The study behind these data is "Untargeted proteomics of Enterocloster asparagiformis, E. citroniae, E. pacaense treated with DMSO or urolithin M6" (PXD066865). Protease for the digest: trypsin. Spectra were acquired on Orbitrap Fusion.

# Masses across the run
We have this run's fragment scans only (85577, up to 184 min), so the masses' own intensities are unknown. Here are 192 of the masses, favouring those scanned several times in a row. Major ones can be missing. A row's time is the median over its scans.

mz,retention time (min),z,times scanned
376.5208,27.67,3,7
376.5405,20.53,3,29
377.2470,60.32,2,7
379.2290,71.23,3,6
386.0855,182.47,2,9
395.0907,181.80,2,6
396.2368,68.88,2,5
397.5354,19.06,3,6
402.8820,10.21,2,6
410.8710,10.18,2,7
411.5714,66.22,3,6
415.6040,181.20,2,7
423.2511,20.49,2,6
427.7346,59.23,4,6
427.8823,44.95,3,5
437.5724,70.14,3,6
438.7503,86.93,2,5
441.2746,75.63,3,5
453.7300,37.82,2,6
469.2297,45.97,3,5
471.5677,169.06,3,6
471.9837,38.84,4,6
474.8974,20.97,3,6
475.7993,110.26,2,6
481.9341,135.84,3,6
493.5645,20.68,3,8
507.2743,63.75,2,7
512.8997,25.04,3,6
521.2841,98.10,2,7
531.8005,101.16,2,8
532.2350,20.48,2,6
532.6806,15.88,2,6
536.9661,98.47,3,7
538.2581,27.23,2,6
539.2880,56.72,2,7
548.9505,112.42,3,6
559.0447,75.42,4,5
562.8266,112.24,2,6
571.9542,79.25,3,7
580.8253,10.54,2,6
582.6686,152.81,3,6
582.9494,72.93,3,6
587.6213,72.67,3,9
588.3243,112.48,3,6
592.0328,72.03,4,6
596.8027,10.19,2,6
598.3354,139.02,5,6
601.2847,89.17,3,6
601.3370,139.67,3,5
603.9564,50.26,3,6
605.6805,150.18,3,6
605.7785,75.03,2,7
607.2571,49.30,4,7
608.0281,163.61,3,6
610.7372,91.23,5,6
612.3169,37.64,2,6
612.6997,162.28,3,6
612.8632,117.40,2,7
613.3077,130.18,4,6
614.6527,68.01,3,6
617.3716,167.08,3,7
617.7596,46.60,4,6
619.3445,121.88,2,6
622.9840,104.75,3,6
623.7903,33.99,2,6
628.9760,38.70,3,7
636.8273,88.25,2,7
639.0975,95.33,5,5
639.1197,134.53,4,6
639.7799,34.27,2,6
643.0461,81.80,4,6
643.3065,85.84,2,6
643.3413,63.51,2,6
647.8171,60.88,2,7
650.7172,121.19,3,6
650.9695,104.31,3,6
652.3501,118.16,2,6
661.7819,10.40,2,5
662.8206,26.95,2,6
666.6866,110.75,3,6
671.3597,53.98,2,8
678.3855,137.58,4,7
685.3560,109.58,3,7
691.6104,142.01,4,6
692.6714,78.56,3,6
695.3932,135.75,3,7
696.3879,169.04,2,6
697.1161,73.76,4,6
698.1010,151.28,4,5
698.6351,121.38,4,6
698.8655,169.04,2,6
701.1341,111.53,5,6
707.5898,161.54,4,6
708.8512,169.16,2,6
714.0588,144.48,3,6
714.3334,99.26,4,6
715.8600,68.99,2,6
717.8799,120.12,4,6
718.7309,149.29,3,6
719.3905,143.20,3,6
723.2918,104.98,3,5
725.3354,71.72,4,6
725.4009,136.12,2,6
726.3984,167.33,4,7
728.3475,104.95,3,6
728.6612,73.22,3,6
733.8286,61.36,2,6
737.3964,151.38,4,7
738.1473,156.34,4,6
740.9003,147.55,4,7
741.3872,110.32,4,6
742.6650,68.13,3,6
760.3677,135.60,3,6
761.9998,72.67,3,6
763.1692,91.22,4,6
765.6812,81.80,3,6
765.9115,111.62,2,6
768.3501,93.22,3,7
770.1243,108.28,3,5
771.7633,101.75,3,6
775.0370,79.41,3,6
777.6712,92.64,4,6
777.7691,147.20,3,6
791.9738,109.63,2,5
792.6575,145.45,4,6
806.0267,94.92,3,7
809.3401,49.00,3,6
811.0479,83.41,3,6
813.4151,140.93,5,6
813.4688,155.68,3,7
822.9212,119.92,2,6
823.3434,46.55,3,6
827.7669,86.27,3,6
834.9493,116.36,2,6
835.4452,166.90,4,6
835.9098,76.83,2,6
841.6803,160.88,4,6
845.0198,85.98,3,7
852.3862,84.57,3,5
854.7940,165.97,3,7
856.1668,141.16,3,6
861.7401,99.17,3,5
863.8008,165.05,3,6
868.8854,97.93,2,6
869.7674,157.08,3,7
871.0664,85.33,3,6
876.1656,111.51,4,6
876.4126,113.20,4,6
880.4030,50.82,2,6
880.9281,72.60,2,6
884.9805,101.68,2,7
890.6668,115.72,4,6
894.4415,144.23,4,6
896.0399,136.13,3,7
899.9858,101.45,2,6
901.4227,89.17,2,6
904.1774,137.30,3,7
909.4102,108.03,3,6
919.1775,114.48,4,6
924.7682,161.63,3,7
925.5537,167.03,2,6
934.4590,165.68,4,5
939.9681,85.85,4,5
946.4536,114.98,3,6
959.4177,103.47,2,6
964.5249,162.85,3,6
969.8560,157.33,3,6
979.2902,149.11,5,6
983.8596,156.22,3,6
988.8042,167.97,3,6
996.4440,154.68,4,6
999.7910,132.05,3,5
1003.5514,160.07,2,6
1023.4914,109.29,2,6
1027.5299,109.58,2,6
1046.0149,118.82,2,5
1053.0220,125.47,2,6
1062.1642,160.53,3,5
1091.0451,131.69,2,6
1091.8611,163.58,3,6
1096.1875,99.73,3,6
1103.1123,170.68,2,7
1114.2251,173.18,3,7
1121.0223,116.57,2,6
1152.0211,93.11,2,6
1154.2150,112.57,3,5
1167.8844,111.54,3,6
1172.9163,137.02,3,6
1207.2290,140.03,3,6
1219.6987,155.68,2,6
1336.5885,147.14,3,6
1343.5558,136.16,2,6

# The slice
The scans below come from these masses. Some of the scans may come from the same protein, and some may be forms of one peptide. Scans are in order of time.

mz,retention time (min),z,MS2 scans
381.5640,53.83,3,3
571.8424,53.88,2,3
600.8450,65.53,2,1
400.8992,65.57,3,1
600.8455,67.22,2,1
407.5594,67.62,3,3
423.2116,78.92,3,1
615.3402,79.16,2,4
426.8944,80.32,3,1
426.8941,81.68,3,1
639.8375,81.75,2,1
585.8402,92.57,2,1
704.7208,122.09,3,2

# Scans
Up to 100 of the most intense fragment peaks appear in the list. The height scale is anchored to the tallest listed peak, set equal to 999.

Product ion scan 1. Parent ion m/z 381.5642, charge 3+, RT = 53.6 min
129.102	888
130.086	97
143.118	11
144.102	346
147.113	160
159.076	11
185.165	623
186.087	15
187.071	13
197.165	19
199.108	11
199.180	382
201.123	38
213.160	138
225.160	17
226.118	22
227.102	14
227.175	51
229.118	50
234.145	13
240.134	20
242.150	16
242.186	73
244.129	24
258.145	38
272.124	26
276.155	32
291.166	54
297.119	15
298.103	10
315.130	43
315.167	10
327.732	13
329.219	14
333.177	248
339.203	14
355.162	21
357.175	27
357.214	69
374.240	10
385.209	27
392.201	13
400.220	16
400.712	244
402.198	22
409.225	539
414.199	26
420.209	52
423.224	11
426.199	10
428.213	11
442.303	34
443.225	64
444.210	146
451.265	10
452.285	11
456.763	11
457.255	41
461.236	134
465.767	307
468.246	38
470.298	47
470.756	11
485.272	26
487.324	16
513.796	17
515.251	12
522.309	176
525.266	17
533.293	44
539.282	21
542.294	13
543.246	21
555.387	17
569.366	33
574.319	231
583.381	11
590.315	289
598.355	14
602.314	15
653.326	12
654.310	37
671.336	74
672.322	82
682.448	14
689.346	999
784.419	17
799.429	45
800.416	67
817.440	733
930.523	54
Potential peptides:
  VLIKDIQGEK (prob. 99%)
From: 4-hydroxy-3-methylbut-2-enyl diphosphate reductase (ispH, A0A3E2VFB0, Enterocloster citroniae)
Labelled peaks: 147.113 is y1 | 276.155 is y2 | 333.177 is y3 | 461.236 is y4 | 574.319 is y5 | 689.346 is y6 | 817.440 is y7 | 409.225 is y7²⁺ | 930.523 is y8 | 465.767 is y8²⁺ | 522.309 is y9²⁺ | 213.160 is b2 | 569.366 is b5 | 682.448 is b6 | 129.102 is y1-H2O | 130.086 is y1-NH3 | 258.145 is y2-H2O | 315.167 is y3-H2O | 443.225 is y4-H2O | 444.210 is y4-NH3 | 671.336 is y6-H2O | 672.322 is y6-NH3 | 799.429 is y7-H2O | 800.416 is y7-NH3 | 400.220 is y7-H2O²⁺ | 400.712 is y7-NH3²⁺ | 456.763 is y8-H2O²⁺ | 457.255 is y8-NH3²⁺ | 513.796 is y9-NH3²⁺ | 185.165 is a2 | 159.076 is int. GE-CO | 186.087 is int. QG | 187.071 is int. GE | 199.180 is int. LI-CO | 201.123 is int. DI-CO | 227.175 is int. LI | 229.118 is int. DI | 242.150 is int. IQ | 242.186 is int. IK | 244.129 is int. KD | 297.119 is int. QGE-H2O | 315.130 is int. QGE | 357.175 is int. DIQ | 357.214 is int. IKD | 414.199 is int. DIQG | 428.213 is int. IQGE | 470.298 is int. LIKD | 485.272 is int. KDIQ

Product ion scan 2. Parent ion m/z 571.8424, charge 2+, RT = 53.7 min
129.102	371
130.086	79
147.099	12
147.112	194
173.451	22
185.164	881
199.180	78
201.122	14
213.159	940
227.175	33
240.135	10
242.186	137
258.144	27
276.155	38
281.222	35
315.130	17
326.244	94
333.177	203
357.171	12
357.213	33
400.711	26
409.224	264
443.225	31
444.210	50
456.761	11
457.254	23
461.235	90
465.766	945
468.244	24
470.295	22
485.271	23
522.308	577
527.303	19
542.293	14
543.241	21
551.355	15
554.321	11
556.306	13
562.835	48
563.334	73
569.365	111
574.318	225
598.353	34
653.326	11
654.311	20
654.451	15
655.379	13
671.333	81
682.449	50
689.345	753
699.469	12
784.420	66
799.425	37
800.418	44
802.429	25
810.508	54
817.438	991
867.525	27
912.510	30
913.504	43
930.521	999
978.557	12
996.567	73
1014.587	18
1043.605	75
Same neutral mass as scan 1, at another charge and at about the same time. The peaks in common include that scan's y4, y5, y6, y7, y7²⁺, y8, y8²⁺ and y9²⁺.
Potential peptides:
  VLIKDIQGEK (prob. 99%)
From: 4-hydroxy-3-methylbut-2-enyl diphosphate reductase (ispH, A0A3E2VFB0, Enterocloster citroniae)
Labelled peaks: 147.112 is y1 | 276.155 is y2 | 333.177 is y3 | 461.235 is y4 | 574.318 is y5 | 689.345 is y6 | 817.438 is y7 | 409.224 is y7²⁺ | 930.521 is y8 | 465.766 is y8²⁺ | 1043.605 is y9 | 522.308 is y9²⁺ | 213.159 is b2 | 326.244 is b3 | 569.365 is b5 | 682.449 is b6 | 810.508 is b7 | 867.525 is b8 | 996.567 is b9 | 129.102 is y1-H2O | 130.086 is y1-NH3 | 258.144 is y2-H2O | 443.225 is y4-H2O | 444.210 is y4-NH3 | 556.306 is y5-H2O | 671.333 is y6-H2O | 799.425 is y7-H2O | 800.418 is y7-NH3 | 400.711 is y7-NH3²⁺ | 912.510 is y8-H2O | 913.504 is y8-NH3 | 456.761 is y8-H2O²⁺ | 457.254 is y8-NH3²⁺ | 551.355 is b5-H2O | 978.557 is b9-H2O | 185.164 is a2 | 654.451 is a6 | 562.835 is parent-H2O²⁺ | 563.334 is parent-NH3²⁺ | 199.180 is int. LI-CO | 227.175 is int. LI | 242.186 is int. IK | 315.130 is int. QGE | 357.213 is int. IKD | 470.295 is int. LIKD | 485.271 is int. KDIQ

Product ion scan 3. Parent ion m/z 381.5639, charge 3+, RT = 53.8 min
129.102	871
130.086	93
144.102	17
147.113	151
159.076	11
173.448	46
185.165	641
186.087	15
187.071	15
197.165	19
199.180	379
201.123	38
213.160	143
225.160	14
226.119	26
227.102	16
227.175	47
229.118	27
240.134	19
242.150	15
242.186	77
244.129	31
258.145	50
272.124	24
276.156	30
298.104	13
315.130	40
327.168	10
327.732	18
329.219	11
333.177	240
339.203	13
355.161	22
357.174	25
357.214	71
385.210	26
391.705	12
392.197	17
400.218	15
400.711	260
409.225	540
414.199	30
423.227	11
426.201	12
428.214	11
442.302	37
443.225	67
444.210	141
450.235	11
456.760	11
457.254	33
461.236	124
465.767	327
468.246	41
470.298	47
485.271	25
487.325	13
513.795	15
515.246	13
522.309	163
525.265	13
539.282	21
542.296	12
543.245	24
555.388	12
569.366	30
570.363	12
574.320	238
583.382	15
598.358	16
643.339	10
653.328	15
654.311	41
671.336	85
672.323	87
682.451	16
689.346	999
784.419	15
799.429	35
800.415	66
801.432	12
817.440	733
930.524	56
The same neutral mass as scan 2, in a different charge state and at about the same time. Recurring here: scan 2's y4, y5, y6, y7, y7²⁺, y8, y8²⁺ and y9²⁺.
Potential peptides:
  VLIKDIQGEK (prob. 99%)
From: 4-hydroxy-3-methylbut-2-enyl diphosphate reductase (ispH, A0A3E2VFB0, Enterocloster citroniae)
Labelled peaks: 147.113 is y1 | 276.156 is y2 | 333.177 is y3 | 461.236 is y4 | 574.320 is y5 | 689.346 is y6 | 817.440 is y7 | 409.225 is y7²⁺ | 930.524 is y8 | 465.767 is y8²⁺ | 522.309 is y9²⁺ | 213.160 is b2 | 569.366 is b5 | 682.451 is b6 | 129.102 is y1-H2O | 130.086 is y1-NH3 | 258.145 is y2-H2O | 443.225 is y4-H2O | 444.210 is y4-NH3 | 671.336 is y6-H2O | 672.323 is y6-NH3 | 799.429 is y7-H2O | 800.415 is y7-NH3 | 400.218 is y7-H2O²⁺ | 400.711 is y7-NH3²⁺ | 456.760 is y8-H2O²⁺ | 457.254 is y8-NH3²⁺ | 513.795 is y9-NH3²⁺ | 185.165 is a2 | 159.076 is int. GE-CO | 186.087 is int. QG | 187.071 is int. GE | 199.180 is int. LI-CO | 201.123 is int. DI-CO | 227.175 is int. LI | 229.118 is int. DI | 242.150 is int. IQ | 242.186 is int. IK | 244.129 is int. KD | 315.130 is int. QGE | 357.174 is int. DIQ | 357.214 is int. IKD | 414.199 is int. DIQG | 428.214 is int. IQGE | 470.298 is int. LIKD | 485.271 is int. KDIQ

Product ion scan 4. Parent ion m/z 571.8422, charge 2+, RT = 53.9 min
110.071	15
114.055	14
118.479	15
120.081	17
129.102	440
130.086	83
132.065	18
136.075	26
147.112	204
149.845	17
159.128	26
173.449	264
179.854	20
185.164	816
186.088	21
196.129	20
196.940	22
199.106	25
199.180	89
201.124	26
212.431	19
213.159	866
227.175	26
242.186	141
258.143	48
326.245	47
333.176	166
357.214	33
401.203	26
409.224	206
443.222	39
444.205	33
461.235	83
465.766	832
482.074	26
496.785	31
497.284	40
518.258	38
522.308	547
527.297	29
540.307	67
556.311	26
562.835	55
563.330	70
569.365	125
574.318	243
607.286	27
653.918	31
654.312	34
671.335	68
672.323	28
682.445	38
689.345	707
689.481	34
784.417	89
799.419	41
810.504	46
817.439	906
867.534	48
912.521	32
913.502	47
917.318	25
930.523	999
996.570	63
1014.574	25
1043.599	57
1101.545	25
The same neutral mass as scan 3, in a different charge state and at about the same time. The peaks in common include that scan's y4, y5, y6, y7, y7²⁺, y8, y8²⁺ and y9²⁺.
Potential peptides:
  VLIKDIQGEK (prob. 99%)
From: 4-hydroxy-3-methylbut-2-enyl diphosphate reductase (ispH, A0A3E2VFB0, Enterocloster citroniae)
Labelled peaks: 147.112 is y1 | 333.176 is y3 | 461.235 is y4 | 574.318 is y5 | 689.345 is y6 | 817.439 is y7 | 409.224 is y7²⁺ | 930.523 is y8 | 465.766 is y8²⁺ | 1043.599 is y9 | 522.308 is y9²⁺ | 213.159 is b2 | 326.245 is b3 | 569.365 is b5 | 682.445 is b6 | 810.504 is b7 | 867.534 is b8 | 996.570 is b9 | 129.102 is y1-H2O | 130.086 is y1-NH3 | 258.143 is y2-H2O | 443.222 is y4-H2O | 444.205 is y4-NH3 | 556.311 is y5-H2O | 671.335 is y6-H2O | 672.323 is y6-NH3 | 912.521 is y8-H2O | 913.502 is y8-NH3 | 185.164 is a2 | 562.835 is parent-H2O²⁺ | 563.330 is parent-NH3²⁺ | 186.088 is int. QG | 199.180 is int. LI-CO | 227.175 is int. LI | 242.186 is int. IK | 357.214 is int. IKD

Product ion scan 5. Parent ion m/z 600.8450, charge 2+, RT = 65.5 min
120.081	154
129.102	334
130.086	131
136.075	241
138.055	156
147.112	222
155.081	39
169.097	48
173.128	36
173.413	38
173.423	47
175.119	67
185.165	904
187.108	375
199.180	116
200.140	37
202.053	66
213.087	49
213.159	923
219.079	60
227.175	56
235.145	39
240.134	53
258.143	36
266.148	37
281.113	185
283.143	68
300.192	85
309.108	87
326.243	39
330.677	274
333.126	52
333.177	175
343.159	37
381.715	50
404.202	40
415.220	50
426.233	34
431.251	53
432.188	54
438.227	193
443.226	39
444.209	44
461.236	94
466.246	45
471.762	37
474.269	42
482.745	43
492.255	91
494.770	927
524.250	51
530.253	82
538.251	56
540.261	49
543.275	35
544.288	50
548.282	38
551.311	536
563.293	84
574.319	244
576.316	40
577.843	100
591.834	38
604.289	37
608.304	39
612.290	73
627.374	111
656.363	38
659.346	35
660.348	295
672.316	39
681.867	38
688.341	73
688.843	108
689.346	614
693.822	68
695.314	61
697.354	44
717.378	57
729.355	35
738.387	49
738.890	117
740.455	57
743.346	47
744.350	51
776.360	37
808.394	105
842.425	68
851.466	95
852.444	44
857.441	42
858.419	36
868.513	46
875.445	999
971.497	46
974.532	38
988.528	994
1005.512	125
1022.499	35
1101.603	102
Relative to scan 1, this peptide measures about 58.00 Da heavier. The peaks in common include scan 1's b2, y1, y3, y4, y5 and y6. Moved by the same mass, divided by the ion's charge: scan 1's b5 to 627.374, b6 to 740.455, y7 to 875.445, y7²⁺ to 438.227, y8 to 988.528.
Potential peptides:
  VLIK[Carboxymethyl]DIQGEK (prob. 75%)
  another sequence or form (prob. 25%)
From: 4-hydroxy-3-methylbut-2-enyl diphosphate reductase (ispH, A0A3E2VFB0, Enterocloster citroniae), if the peptide is right
Labelled peaks: 147.112 is y1 | 333.177 is y3 | 461.236 is y4 | 574.319 is y5 | 689.346 is y6 | 875.445 is y7 | 438.227 is y7²⁺ | 988.528 is y8 | 494.770 is y8²⁺ | 551.311 is y9²⁺ | 213.159 is b2 | 326.243 is b3 | 627.374 is b5 | 740.455 is b6 | 868.513 is b7 | 129.102 is y1-H2O | 130.086 is y1-NH3 | 258.143 is y2-H2O | 443.226 is y4-H2O | 444.209 is y4-NH3 | 672.316 is y6-NH3 | 857.441 is y7-H2O | 858.419 is y7-NH3 | 971.497 is y8-NH3 | 185.165 is a2 | 591.834 is parent-H2O²⁺ | 199.180 is int. LI-CO | 227.175 is int. LI | 300.192 is int. IK[Carboxymethyl] | 415.220 is int. IK[Carboxymethyl]D | 543.275 is int. K[Carboxymethyl]DIQ

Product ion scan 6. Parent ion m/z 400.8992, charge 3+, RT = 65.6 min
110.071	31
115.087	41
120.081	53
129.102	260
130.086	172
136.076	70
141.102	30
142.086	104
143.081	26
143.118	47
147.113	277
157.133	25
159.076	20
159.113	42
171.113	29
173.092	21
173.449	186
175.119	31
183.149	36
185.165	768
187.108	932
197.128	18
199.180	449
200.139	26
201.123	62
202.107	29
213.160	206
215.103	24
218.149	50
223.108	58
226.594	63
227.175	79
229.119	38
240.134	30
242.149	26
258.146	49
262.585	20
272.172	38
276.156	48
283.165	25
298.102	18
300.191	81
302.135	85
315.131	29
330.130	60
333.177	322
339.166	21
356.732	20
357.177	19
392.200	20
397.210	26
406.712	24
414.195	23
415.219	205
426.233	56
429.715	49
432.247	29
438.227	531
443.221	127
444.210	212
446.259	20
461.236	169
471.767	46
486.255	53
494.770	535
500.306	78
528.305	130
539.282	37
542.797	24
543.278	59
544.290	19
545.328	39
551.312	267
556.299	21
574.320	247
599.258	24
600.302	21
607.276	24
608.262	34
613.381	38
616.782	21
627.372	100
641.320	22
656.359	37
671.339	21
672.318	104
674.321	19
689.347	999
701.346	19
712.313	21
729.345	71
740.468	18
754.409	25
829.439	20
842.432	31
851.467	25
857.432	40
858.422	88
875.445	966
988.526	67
Compared with scan 1, the neutral mass is about 58.00 Da heavier. Shared peaks include scan 1's b2, y1, y2, y3, y4, y5 and y6. Moved by the same mass, divided by the ion's charge: that scan's b5 to 627.372, y7 to 875.445, y7²⁺ to 438.227, y8 to 988.526, y8²⁺ to 494.770.
Potential peptides:
  VLIK[Carboxymethyl]DIQGEK (prob. 75%)
  another sequence or form (prob. 25%)
From: 4-hydroxy-3-methylbut-2-enyl diphosphate reductase (ispH, A0A3E2VFB0, Enterocloster citroniae), if the peptide is right
Labelled peaks: 147.113 is y1 | 276.156 is y2 | 333.177 is y3 | 461.236 is y4 | 574.320 is y5 | 689.347 is y6 | 875.445 is y7 | 438.227 is y7²⁺ | 988.526 is y8 | 494.770 is y8²⁺ | 551.312 is y9²⁺ | 213.160 is b2 | 627.372 is b5 | 129.102 is y1-H2O | 130.086 is y1-NH3 | 258.146 is y2-H2O | 443.221 is y4-H2O | 444.210 is y4-NH3 | 671.339 is y6-H2O | 672.318 is y6-NH3 | 857.432 is y7-H2O | 858.422 is y7-NH3 | 429.715 is y7-NH3²⁺ | 486.255 is y8-NH3²⁺ | 542.797 is y9-NH3²⁺ | 185.165 is a2 | 199.180 is int. LI-CO | 201.123 is int. DI-CO | 227.175 is int. LI | 229.119 is int. DI | 242.149 is int. IQ | 300.191 is int. IK[Carboxymethyl] | 302.135 is int. K[Carboxymethyl]D | 315.131 is int. QGE | 357.177 is int. DIQ | 415.219 is int. IK[Carboxymethyl]D | 528.305 is int. LIK[Carboxymethyl]D | 543.278 is int. K[Carboxymethyl]DIQ

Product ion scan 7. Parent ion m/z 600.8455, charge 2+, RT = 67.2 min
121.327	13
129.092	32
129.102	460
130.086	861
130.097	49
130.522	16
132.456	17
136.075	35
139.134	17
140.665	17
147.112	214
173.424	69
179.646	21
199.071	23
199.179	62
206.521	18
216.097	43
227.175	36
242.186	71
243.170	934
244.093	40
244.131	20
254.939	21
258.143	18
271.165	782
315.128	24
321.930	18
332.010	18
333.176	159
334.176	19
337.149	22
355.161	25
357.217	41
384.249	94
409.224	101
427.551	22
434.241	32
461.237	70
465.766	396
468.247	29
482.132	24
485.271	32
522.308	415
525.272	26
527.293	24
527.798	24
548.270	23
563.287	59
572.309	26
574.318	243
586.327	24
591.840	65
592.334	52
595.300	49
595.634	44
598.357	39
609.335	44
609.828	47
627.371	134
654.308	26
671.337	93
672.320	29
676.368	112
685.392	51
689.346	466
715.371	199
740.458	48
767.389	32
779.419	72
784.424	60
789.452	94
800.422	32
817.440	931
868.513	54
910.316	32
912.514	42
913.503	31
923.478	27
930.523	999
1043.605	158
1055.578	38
Potential peptides: no reliable match

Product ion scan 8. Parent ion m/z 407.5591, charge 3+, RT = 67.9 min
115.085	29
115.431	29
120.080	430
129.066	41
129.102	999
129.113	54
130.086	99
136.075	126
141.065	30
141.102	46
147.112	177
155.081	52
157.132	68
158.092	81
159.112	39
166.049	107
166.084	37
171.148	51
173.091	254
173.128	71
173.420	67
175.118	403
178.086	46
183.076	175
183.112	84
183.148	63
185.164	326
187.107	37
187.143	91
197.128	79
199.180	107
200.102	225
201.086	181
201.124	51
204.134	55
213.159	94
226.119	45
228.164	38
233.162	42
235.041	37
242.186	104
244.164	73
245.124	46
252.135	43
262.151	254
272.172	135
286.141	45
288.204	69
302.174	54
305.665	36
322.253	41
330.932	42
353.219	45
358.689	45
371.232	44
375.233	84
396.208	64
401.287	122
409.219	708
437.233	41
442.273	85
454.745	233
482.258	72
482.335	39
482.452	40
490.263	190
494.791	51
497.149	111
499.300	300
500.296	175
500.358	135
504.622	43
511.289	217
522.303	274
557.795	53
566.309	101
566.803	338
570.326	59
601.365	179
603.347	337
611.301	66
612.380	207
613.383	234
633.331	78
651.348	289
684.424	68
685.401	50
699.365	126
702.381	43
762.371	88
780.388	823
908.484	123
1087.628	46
Potential peptides:
  AQLKEELFSR (prob. 99%)
From: 4-hydroxy-3-methylbut-2-enyl diphosphate reductase (ispH, A0A3E2VFB0, Enterocloster citroniae)
Labelled peaks: 175.118 is y1 | 262.151 is y2 | 409.219 is y3 | 522.303 is y4 | 651.348 is y5 | 780.388 is y6 | 908.484 is y7 | 454.745 is y7²⁺ | 511.289 is y8²⁺ | 200.102 is b2 | 570.326 is b5 | 699.365 is b6 | 158.092 is y1-NH3 | 245.124 is y2-NH3 | 633.331 is y5-H2O | 762.371 is y6-H2O | 566.309 is y9-H2O²⁺ | 566.803 is y9-NH3²⁺ | 183.076 is b2-NH3 | 242.186 is int. LK | 120.080 is Imm-F | 129.113 is Imm-R

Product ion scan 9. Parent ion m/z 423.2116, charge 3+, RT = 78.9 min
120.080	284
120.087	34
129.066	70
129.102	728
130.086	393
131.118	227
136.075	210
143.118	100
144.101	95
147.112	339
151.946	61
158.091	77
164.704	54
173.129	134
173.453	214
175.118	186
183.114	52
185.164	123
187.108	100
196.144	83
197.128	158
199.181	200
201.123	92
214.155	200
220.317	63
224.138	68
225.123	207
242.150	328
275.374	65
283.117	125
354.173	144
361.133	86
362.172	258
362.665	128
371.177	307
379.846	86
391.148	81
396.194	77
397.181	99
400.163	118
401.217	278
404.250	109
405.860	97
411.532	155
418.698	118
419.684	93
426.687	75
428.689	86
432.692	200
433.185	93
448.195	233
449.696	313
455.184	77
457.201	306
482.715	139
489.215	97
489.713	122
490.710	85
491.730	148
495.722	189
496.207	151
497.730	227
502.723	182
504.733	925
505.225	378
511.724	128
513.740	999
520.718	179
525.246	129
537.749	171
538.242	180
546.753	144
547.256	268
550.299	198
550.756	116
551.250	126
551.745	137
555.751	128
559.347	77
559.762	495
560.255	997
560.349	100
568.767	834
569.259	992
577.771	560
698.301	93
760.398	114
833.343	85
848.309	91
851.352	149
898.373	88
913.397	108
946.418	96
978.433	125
Potential peptides:
  IQIGDAVEGTVK with a calcium ion in place of two protons (+37.947 Da); the site is not settled (prob. 90%)
From: 4-hydroxy-3-methylbut-2-enyl diphosphate reductase (ispH, A0A3E2VFB0, Enterocloster citroniae)
Labelled peaks: 147.112 is y1 | 404.250 is y4 | 371.177 is y7²⁺ | 428.689 is y8²⁺ | 913.397 is y9 | 457.201 is y9²⁺ | 513.740 is y10²⁺ | 577.771 is y11²⁺ | 242.150 is b2 | 129.102 is y1-H2O | 130.086 is y1-NH3 | 362.172 is y7-H2O²⁺ | 362.665 is y7-NH3²⁺ | 419.684 is y8-H2O²⁺ | 448.195 is y9-H2O²⁺ | 504.733 is y10-H2O²⁺ | 505.225 is y10-NH3²⁺ | 568.767 is y11-H2O²⁺ | 569.259 is y11-NH3²⁺ | 224.138 is b2-H2O | 225.123 is b2-NH3 | 214.155 is a2 | 173.129 is int. TV-CO | 183.114 is int. TV-H2O | 201.123 is int. TV

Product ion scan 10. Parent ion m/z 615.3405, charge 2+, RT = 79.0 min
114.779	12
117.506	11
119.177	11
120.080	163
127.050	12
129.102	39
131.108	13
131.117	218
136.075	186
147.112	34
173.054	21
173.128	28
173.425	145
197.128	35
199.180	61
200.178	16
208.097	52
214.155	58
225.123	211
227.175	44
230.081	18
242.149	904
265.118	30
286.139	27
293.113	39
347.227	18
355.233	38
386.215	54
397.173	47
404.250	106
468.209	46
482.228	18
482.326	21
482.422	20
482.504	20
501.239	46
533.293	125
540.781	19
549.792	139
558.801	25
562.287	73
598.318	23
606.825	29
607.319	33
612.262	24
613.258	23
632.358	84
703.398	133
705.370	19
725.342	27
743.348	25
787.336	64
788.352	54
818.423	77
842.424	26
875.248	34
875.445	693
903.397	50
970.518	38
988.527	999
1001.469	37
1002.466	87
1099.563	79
Against scan 9, this peptide measures about 37.95 Da lighter. The peaks in common include scan 9's b2, y1 and y4. Moved by the same mass, divided by the ion's charge: scan 9's y9 to 875.445, y11²⁺ to 558.801.
Potential peptides:
  IQIGDAVEGTVK (prob. 99%)
From: 4-hydroxy-3-methylbut-2-enyl diphosphate reductase (ispH, A0A3E2VFB0, Enterocloster citroniae)
Labelled peaks: 147.112 is y1 | 347.227 is y3 | 404.250 is y4 | 533.293 is y5 | 632.358 is y6 | 703.398 is y7 | 818.423 is y8 | 875.445 is y9 | 988.527 is y10 | 558.801 is y11²⁺ | 242.149 is b2 | 355.233 is b3 | 598.318 is b6 | 129.102 is y1-H2O | 970.518 is y10-H2O | 1099.563 is y11-NH3 | 549.792 is y11-H2O²⁺ | 225.123 is b2-NH3 | 214.155 is a2 | 606.825 is parent-NH3²⁺ | 173.054 is int. GD | 286.139 is int. IGD

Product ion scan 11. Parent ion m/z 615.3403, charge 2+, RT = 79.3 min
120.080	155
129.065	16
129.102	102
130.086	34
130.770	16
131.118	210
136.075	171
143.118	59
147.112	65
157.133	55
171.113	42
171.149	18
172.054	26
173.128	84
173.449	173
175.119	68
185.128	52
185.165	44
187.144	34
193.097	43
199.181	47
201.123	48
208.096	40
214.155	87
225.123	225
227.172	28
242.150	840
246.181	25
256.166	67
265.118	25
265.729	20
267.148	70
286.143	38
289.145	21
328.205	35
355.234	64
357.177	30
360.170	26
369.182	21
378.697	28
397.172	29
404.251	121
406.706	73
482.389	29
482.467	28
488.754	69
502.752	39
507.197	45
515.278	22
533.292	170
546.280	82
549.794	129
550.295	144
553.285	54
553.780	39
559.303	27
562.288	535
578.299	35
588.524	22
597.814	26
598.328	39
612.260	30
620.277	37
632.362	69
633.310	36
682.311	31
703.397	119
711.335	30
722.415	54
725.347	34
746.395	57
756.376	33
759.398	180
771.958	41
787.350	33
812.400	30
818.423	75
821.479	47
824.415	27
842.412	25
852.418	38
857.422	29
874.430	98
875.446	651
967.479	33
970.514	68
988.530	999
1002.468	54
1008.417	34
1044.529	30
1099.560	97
Same precursor as scan 10 and at about the same time. Shared peaks include scan 10's y1, y4, y5, y6, y7, y8, y9 and y10.
Potential peptides:
  IQIGDAVEGTVK (prob. 99%)
From: 4-hydroxy-3-methylbut-2-enyl diphosphate reductase (ispH, A0A3E2VFB0, Enterocloster citroniae)
Labelled peaks: 147.112 is y1 | 246.181 is y2 | 404.251 is y4 | 533.292 is y5 | 632.362 is y6 | 703.397 is y7 | 818.423 is y8 | 875.446 is y9 | 988.530 is y10 | 242.150 is b2 | 355.234 is b3 | 129.102 is y1-H2O | 130.086 is y1-NH3 | 515.278 is y5-H2O | 970.514 is y10-H2O | 1099.560 is y11-NH3 | 549.794 is y11-H2O²⁺ | 225.123 is b2-NH3 | 967.479 is b10-NH3 | 214.155 is a2 | 143.118 is int. IG-CO | 171.113 is int. IG | 173.128 is int. TV-CO | 201.123 is int. TV | 357.177 is int. IGDA | 550.295 is y11-H2O²⁺+i

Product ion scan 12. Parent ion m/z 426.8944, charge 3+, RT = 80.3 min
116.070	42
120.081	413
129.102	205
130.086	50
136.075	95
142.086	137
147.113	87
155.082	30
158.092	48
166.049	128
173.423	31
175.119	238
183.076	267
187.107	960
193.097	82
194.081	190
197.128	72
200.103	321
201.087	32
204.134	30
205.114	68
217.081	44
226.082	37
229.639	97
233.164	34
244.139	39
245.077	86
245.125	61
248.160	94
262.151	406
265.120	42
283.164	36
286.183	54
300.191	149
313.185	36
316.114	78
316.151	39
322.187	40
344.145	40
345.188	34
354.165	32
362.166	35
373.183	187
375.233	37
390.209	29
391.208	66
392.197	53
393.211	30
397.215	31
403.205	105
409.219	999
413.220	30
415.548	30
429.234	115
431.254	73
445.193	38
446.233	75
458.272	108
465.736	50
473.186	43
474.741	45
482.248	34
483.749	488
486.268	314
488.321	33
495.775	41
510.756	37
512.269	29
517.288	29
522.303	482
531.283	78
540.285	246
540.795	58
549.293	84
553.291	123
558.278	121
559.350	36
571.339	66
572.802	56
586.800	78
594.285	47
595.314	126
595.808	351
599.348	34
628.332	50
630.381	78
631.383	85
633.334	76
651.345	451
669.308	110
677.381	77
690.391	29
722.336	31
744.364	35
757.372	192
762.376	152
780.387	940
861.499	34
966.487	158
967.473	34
Against scan 8, this peptide measures about 58.01 Da heavier. The peaks in common include scan 8's b2, y1, y2, y3, y4, y5 and y6. Shifted by that mass, divided by the ion's charge: that scan's b5 to 628.332, b6 to 757.372, y7 to 966.487, y7²⁺ to 483.749, y8²⁺ to 540.285.
Potential peptides:
  AQLK[Carboxymethyl]EELFSR (prob. 75%)
  another sequence or form (prob. 25%)
From: 4-hydroxy-3-methylbut-2-enyl diphosphate reductase (ispH, A0A3E2VFB0, Enterocloster citroniae), if the peptide is right
Labelled peaks: 175.119 is y1 | 262.151 is y2 | 409.219 is y3 | 205.114 is y3²⁺ | 522.303 is y4 | 651.345 is y5 | 780.387 is y6 | 966.487 is y7 | 483.749 is y7²⁺ | 540.285 is y8²⁺ | 200.103 is b2 | 313.185 is b3 | 628.332 is b5 | 757.372 is b6 | 158.092 is y1-NH3 | 244.139 is y2-H2O | 245.125 is y2-NH3 | 391.208 is y3-H2O | 392.197 is y3-NH3 | 633.334 is y5-H2O | 762.376 is y6-H2O | 474.741 is y7-H2O²⁺ | 531.283 is y8-H2O²⁺ | 595.314 is y9-H2O²⁺ | 595.808 is y9-NH3²⁺ | 183.076 is b2-NH3 | 300.191 is int. LK[Carboxymethyl] | 316.151 is int. K[Carboxymethyl]E | 429.234 is int. LK[Carboxymethyl]E | 445.193 is int. K[Carboxymethyl]EE | 558.278 is int. LK[Carboxymethyl]EE | 120.081 is Imm-F

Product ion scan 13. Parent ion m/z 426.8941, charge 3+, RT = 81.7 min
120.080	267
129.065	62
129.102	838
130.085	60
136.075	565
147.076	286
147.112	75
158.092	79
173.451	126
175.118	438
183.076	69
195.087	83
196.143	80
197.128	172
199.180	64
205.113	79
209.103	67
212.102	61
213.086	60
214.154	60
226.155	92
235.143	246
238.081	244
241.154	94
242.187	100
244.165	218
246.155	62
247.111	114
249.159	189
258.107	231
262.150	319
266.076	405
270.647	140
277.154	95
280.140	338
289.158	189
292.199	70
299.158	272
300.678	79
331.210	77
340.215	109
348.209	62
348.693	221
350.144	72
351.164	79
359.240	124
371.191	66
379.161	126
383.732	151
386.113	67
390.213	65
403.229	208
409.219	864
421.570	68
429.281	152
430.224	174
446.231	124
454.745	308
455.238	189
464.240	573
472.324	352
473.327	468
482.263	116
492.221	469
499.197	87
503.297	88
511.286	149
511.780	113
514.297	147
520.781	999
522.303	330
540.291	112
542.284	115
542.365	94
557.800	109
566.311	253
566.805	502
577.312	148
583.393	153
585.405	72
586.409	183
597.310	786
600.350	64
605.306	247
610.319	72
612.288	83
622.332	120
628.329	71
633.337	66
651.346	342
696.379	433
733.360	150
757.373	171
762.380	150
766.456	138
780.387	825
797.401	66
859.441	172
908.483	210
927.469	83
Potential peptides: unidentified

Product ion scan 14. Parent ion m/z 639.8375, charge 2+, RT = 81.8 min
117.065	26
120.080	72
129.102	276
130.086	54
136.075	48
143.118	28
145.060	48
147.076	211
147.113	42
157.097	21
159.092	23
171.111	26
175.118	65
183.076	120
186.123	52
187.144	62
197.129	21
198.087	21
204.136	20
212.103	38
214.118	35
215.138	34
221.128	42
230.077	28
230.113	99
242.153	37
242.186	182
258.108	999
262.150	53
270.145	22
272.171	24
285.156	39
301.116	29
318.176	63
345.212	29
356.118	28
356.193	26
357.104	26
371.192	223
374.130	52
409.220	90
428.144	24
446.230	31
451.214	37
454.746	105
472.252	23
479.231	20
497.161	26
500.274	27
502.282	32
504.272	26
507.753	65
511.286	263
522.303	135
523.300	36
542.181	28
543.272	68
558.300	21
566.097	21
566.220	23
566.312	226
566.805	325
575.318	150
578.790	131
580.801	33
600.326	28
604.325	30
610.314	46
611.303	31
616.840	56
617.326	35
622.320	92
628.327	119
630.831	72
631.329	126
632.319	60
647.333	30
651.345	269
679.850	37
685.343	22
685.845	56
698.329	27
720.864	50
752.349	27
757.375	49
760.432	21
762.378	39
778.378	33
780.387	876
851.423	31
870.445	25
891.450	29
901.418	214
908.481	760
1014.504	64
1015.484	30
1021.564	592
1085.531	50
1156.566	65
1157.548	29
Potential peptides: unidentified

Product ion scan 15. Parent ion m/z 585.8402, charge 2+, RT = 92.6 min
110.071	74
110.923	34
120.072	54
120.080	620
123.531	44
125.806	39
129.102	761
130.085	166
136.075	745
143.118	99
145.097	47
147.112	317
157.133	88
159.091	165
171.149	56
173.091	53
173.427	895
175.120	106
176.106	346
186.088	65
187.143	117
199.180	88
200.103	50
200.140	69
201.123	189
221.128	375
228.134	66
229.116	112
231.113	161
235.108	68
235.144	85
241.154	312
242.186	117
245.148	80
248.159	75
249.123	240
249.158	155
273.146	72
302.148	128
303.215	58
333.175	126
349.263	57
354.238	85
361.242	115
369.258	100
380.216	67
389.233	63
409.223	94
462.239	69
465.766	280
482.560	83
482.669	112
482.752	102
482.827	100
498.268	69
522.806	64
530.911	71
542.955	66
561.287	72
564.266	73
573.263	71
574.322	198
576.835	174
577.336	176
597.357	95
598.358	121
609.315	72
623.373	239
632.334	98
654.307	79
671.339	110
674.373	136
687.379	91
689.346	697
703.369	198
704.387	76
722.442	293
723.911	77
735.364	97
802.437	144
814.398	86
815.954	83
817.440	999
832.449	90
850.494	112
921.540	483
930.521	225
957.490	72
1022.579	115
Compared with scan 1, the neutral mass is about 28.00 Da heavier. Recurring here: scan 1's y1, y3, y5, y6, y7, y7²⁺, y8 and y8²⁺. Shifted by that mass: that scan's b2 to 241.154, b5 to 597.357.
Potential peptides:
  [Formyl]-VLIKDIQGEK (prob. 85%)
  another sequence or form (prob. 15%)
From: 4-hydroxy-3-methylbut-2-enyl diphosphate reductase (ispH, A0A3E2VFB0, Enterocloster citroniae)
Labelled peaks: 147.112 is y1 | 333.175 is y3 | 574.322 is y5 | 689.346 is y6 | 817.440 is y7 | 409.223 is y7²⁺ | 930.521 is y8 | 465.766 is y8²⁺ | 241.154 is b2 | 354.238 is b3 | 597.357 is b5 | 129.102 is y1-H2O | 130.085 is y1-NH3 | 671.339 is y6-H2O | 576.835 is parent-H2O²⁺ | 577.336 is parent-H2O²⁺+i

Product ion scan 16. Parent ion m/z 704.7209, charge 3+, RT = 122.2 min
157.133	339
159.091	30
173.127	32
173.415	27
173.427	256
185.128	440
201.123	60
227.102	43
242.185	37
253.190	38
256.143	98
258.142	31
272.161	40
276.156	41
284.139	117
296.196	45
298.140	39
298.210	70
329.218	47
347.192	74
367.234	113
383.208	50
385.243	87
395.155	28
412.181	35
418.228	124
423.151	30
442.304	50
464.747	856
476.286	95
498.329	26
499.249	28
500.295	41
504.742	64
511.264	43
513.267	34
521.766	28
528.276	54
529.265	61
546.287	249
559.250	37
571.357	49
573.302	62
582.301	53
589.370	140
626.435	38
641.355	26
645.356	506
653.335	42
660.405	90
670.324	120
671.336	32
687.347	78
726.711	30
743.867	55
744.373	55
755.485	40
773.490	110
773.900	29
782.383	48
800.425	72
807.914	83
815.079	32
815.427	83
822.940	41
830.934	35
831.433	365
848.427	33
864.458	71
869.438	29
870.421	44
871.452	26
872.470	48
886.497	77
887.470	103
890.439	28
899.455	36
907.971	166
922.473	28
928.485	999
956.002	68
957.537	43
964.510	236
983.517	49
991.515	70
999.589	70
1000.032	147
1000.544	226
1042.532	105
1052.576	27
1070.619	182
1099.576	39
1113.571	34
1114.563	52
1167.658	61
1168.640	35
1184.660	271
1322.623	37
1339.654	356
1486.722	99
Potential peptides:
  IALSLKFPEANPWVQAAEK (prob. 99%)
From: 4-hydroxy-3-methylbut-2-enyl diphosphate reductase (ispH, A0A3E2VFB0, Enterocloster citroniae)
Labelled peaks: 276.156 is y2 | 347.192 is y3 | 418.228 is y4 | 546.287 is y5 | 645.356 is y6 | 831.433 is y7 | 928.485 is y8 | 464.747 is y8²⁺ | 1042.532 is y9 | 521.766 is y9²⁺ | 1113.571 is y10 | 1339.654 is y12 | 670.324 is y12²⁺ | 1486.722 is y13 | 743.867 is y13²⁺ | 807.914 is y14²⁺ | 864.458 is y15²⁺ | 907.971 is y16²⁺ | 964.510 is y17²⁺ | 1000.032 is y18²⁺ | 185.128 is b2 | 298.210 is b3 | 385.243 is b4 | 498.329 is b5 | 773.490 is b7 | 999.589 is b9 | 500.295 is b9²⁺ | 1070.619 is b10 | 1184.660 is b11 | 641.355 is b12²⁺ | 983.517 is b18²⁺ | 258.142 is y2-H2O | 528.276 is y5-H2O | 529.265 is y5-NH3 | 1322.623 is y12-NH3 | 899.455 is y16-NH3²⁺ | 956.002 is y17-NH3²⁺ | 991.515 is y18-NH3²⁺ | 367.234 is b4-H2O | 755.485 is b7-H2O | 157.133 is a2 | 173.127 is int. LS-CO | 201.123 is int. LS | 227.102 is int. PE | 242.185 is int. LK | 256.143 is int. PW-CO | 272.161 is int. ALS | 284.139 is int. PW | 298.140 is int. PEA | 329.218 is int. SLK | 383.208 is int. PWV | 412.181 is int. PEAN | 442.304 is int. LSLK | 476.286 is int. SLKF | 511.264 is int. PWVQ | 582.301 is int. PWVQA | 653.335 is int. PWVQAA | 159.091 is Imm-W | 744.373 is y13²⁺+i

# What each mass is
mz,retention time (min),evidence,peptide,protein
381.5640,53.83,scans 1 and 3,VLIKDIQGEK,ispH
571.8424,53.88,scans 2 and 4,VLIKDIQGEK,ispH
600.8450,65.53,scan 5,VLIK[Carboxymethyl]DIQGEK (uncertain),"ispH, if the peptide is right"
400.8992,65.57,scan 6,VLIK[Carboxymethyl]DIQGEK (uncertain),"ispH, if the peptide is right"
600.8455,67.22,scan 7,no label,-
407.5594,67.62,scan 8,AQLKEELFSR,ispH
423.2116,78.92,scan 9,IQIGDAVEGTVK with a calcium ion in place of two protons (+37.947 Da); the site is not settled,ispH
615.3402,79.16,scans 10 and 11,IQIGDAVEGTVK,ispH
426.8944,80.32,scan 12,AQLK[Carboxymethyl]EELFSR (uncertain),"ispH, if the peptide is right"
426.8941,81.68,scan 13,no label,-
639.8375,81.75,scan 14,no label,-
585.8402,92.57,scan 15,[Formyl]-VLIKDIQGEK,ispH
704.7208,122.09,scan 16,IALSLKFPEANPWVQAAEK,ispH

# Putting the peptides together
- Scans 1, 2, 3, 4, 8, 9, 10, 11, 15 and 16: 4 peptides of 4-hydroxy-3-methylbut-2-enyl diphosphate reductase (ispH, A0A3E2VFB0, Enterocloster citroniae). These scans cover residues 472-493 and 536-564 of its 663 residues. Scans 5, 6 and 12 may belong here too.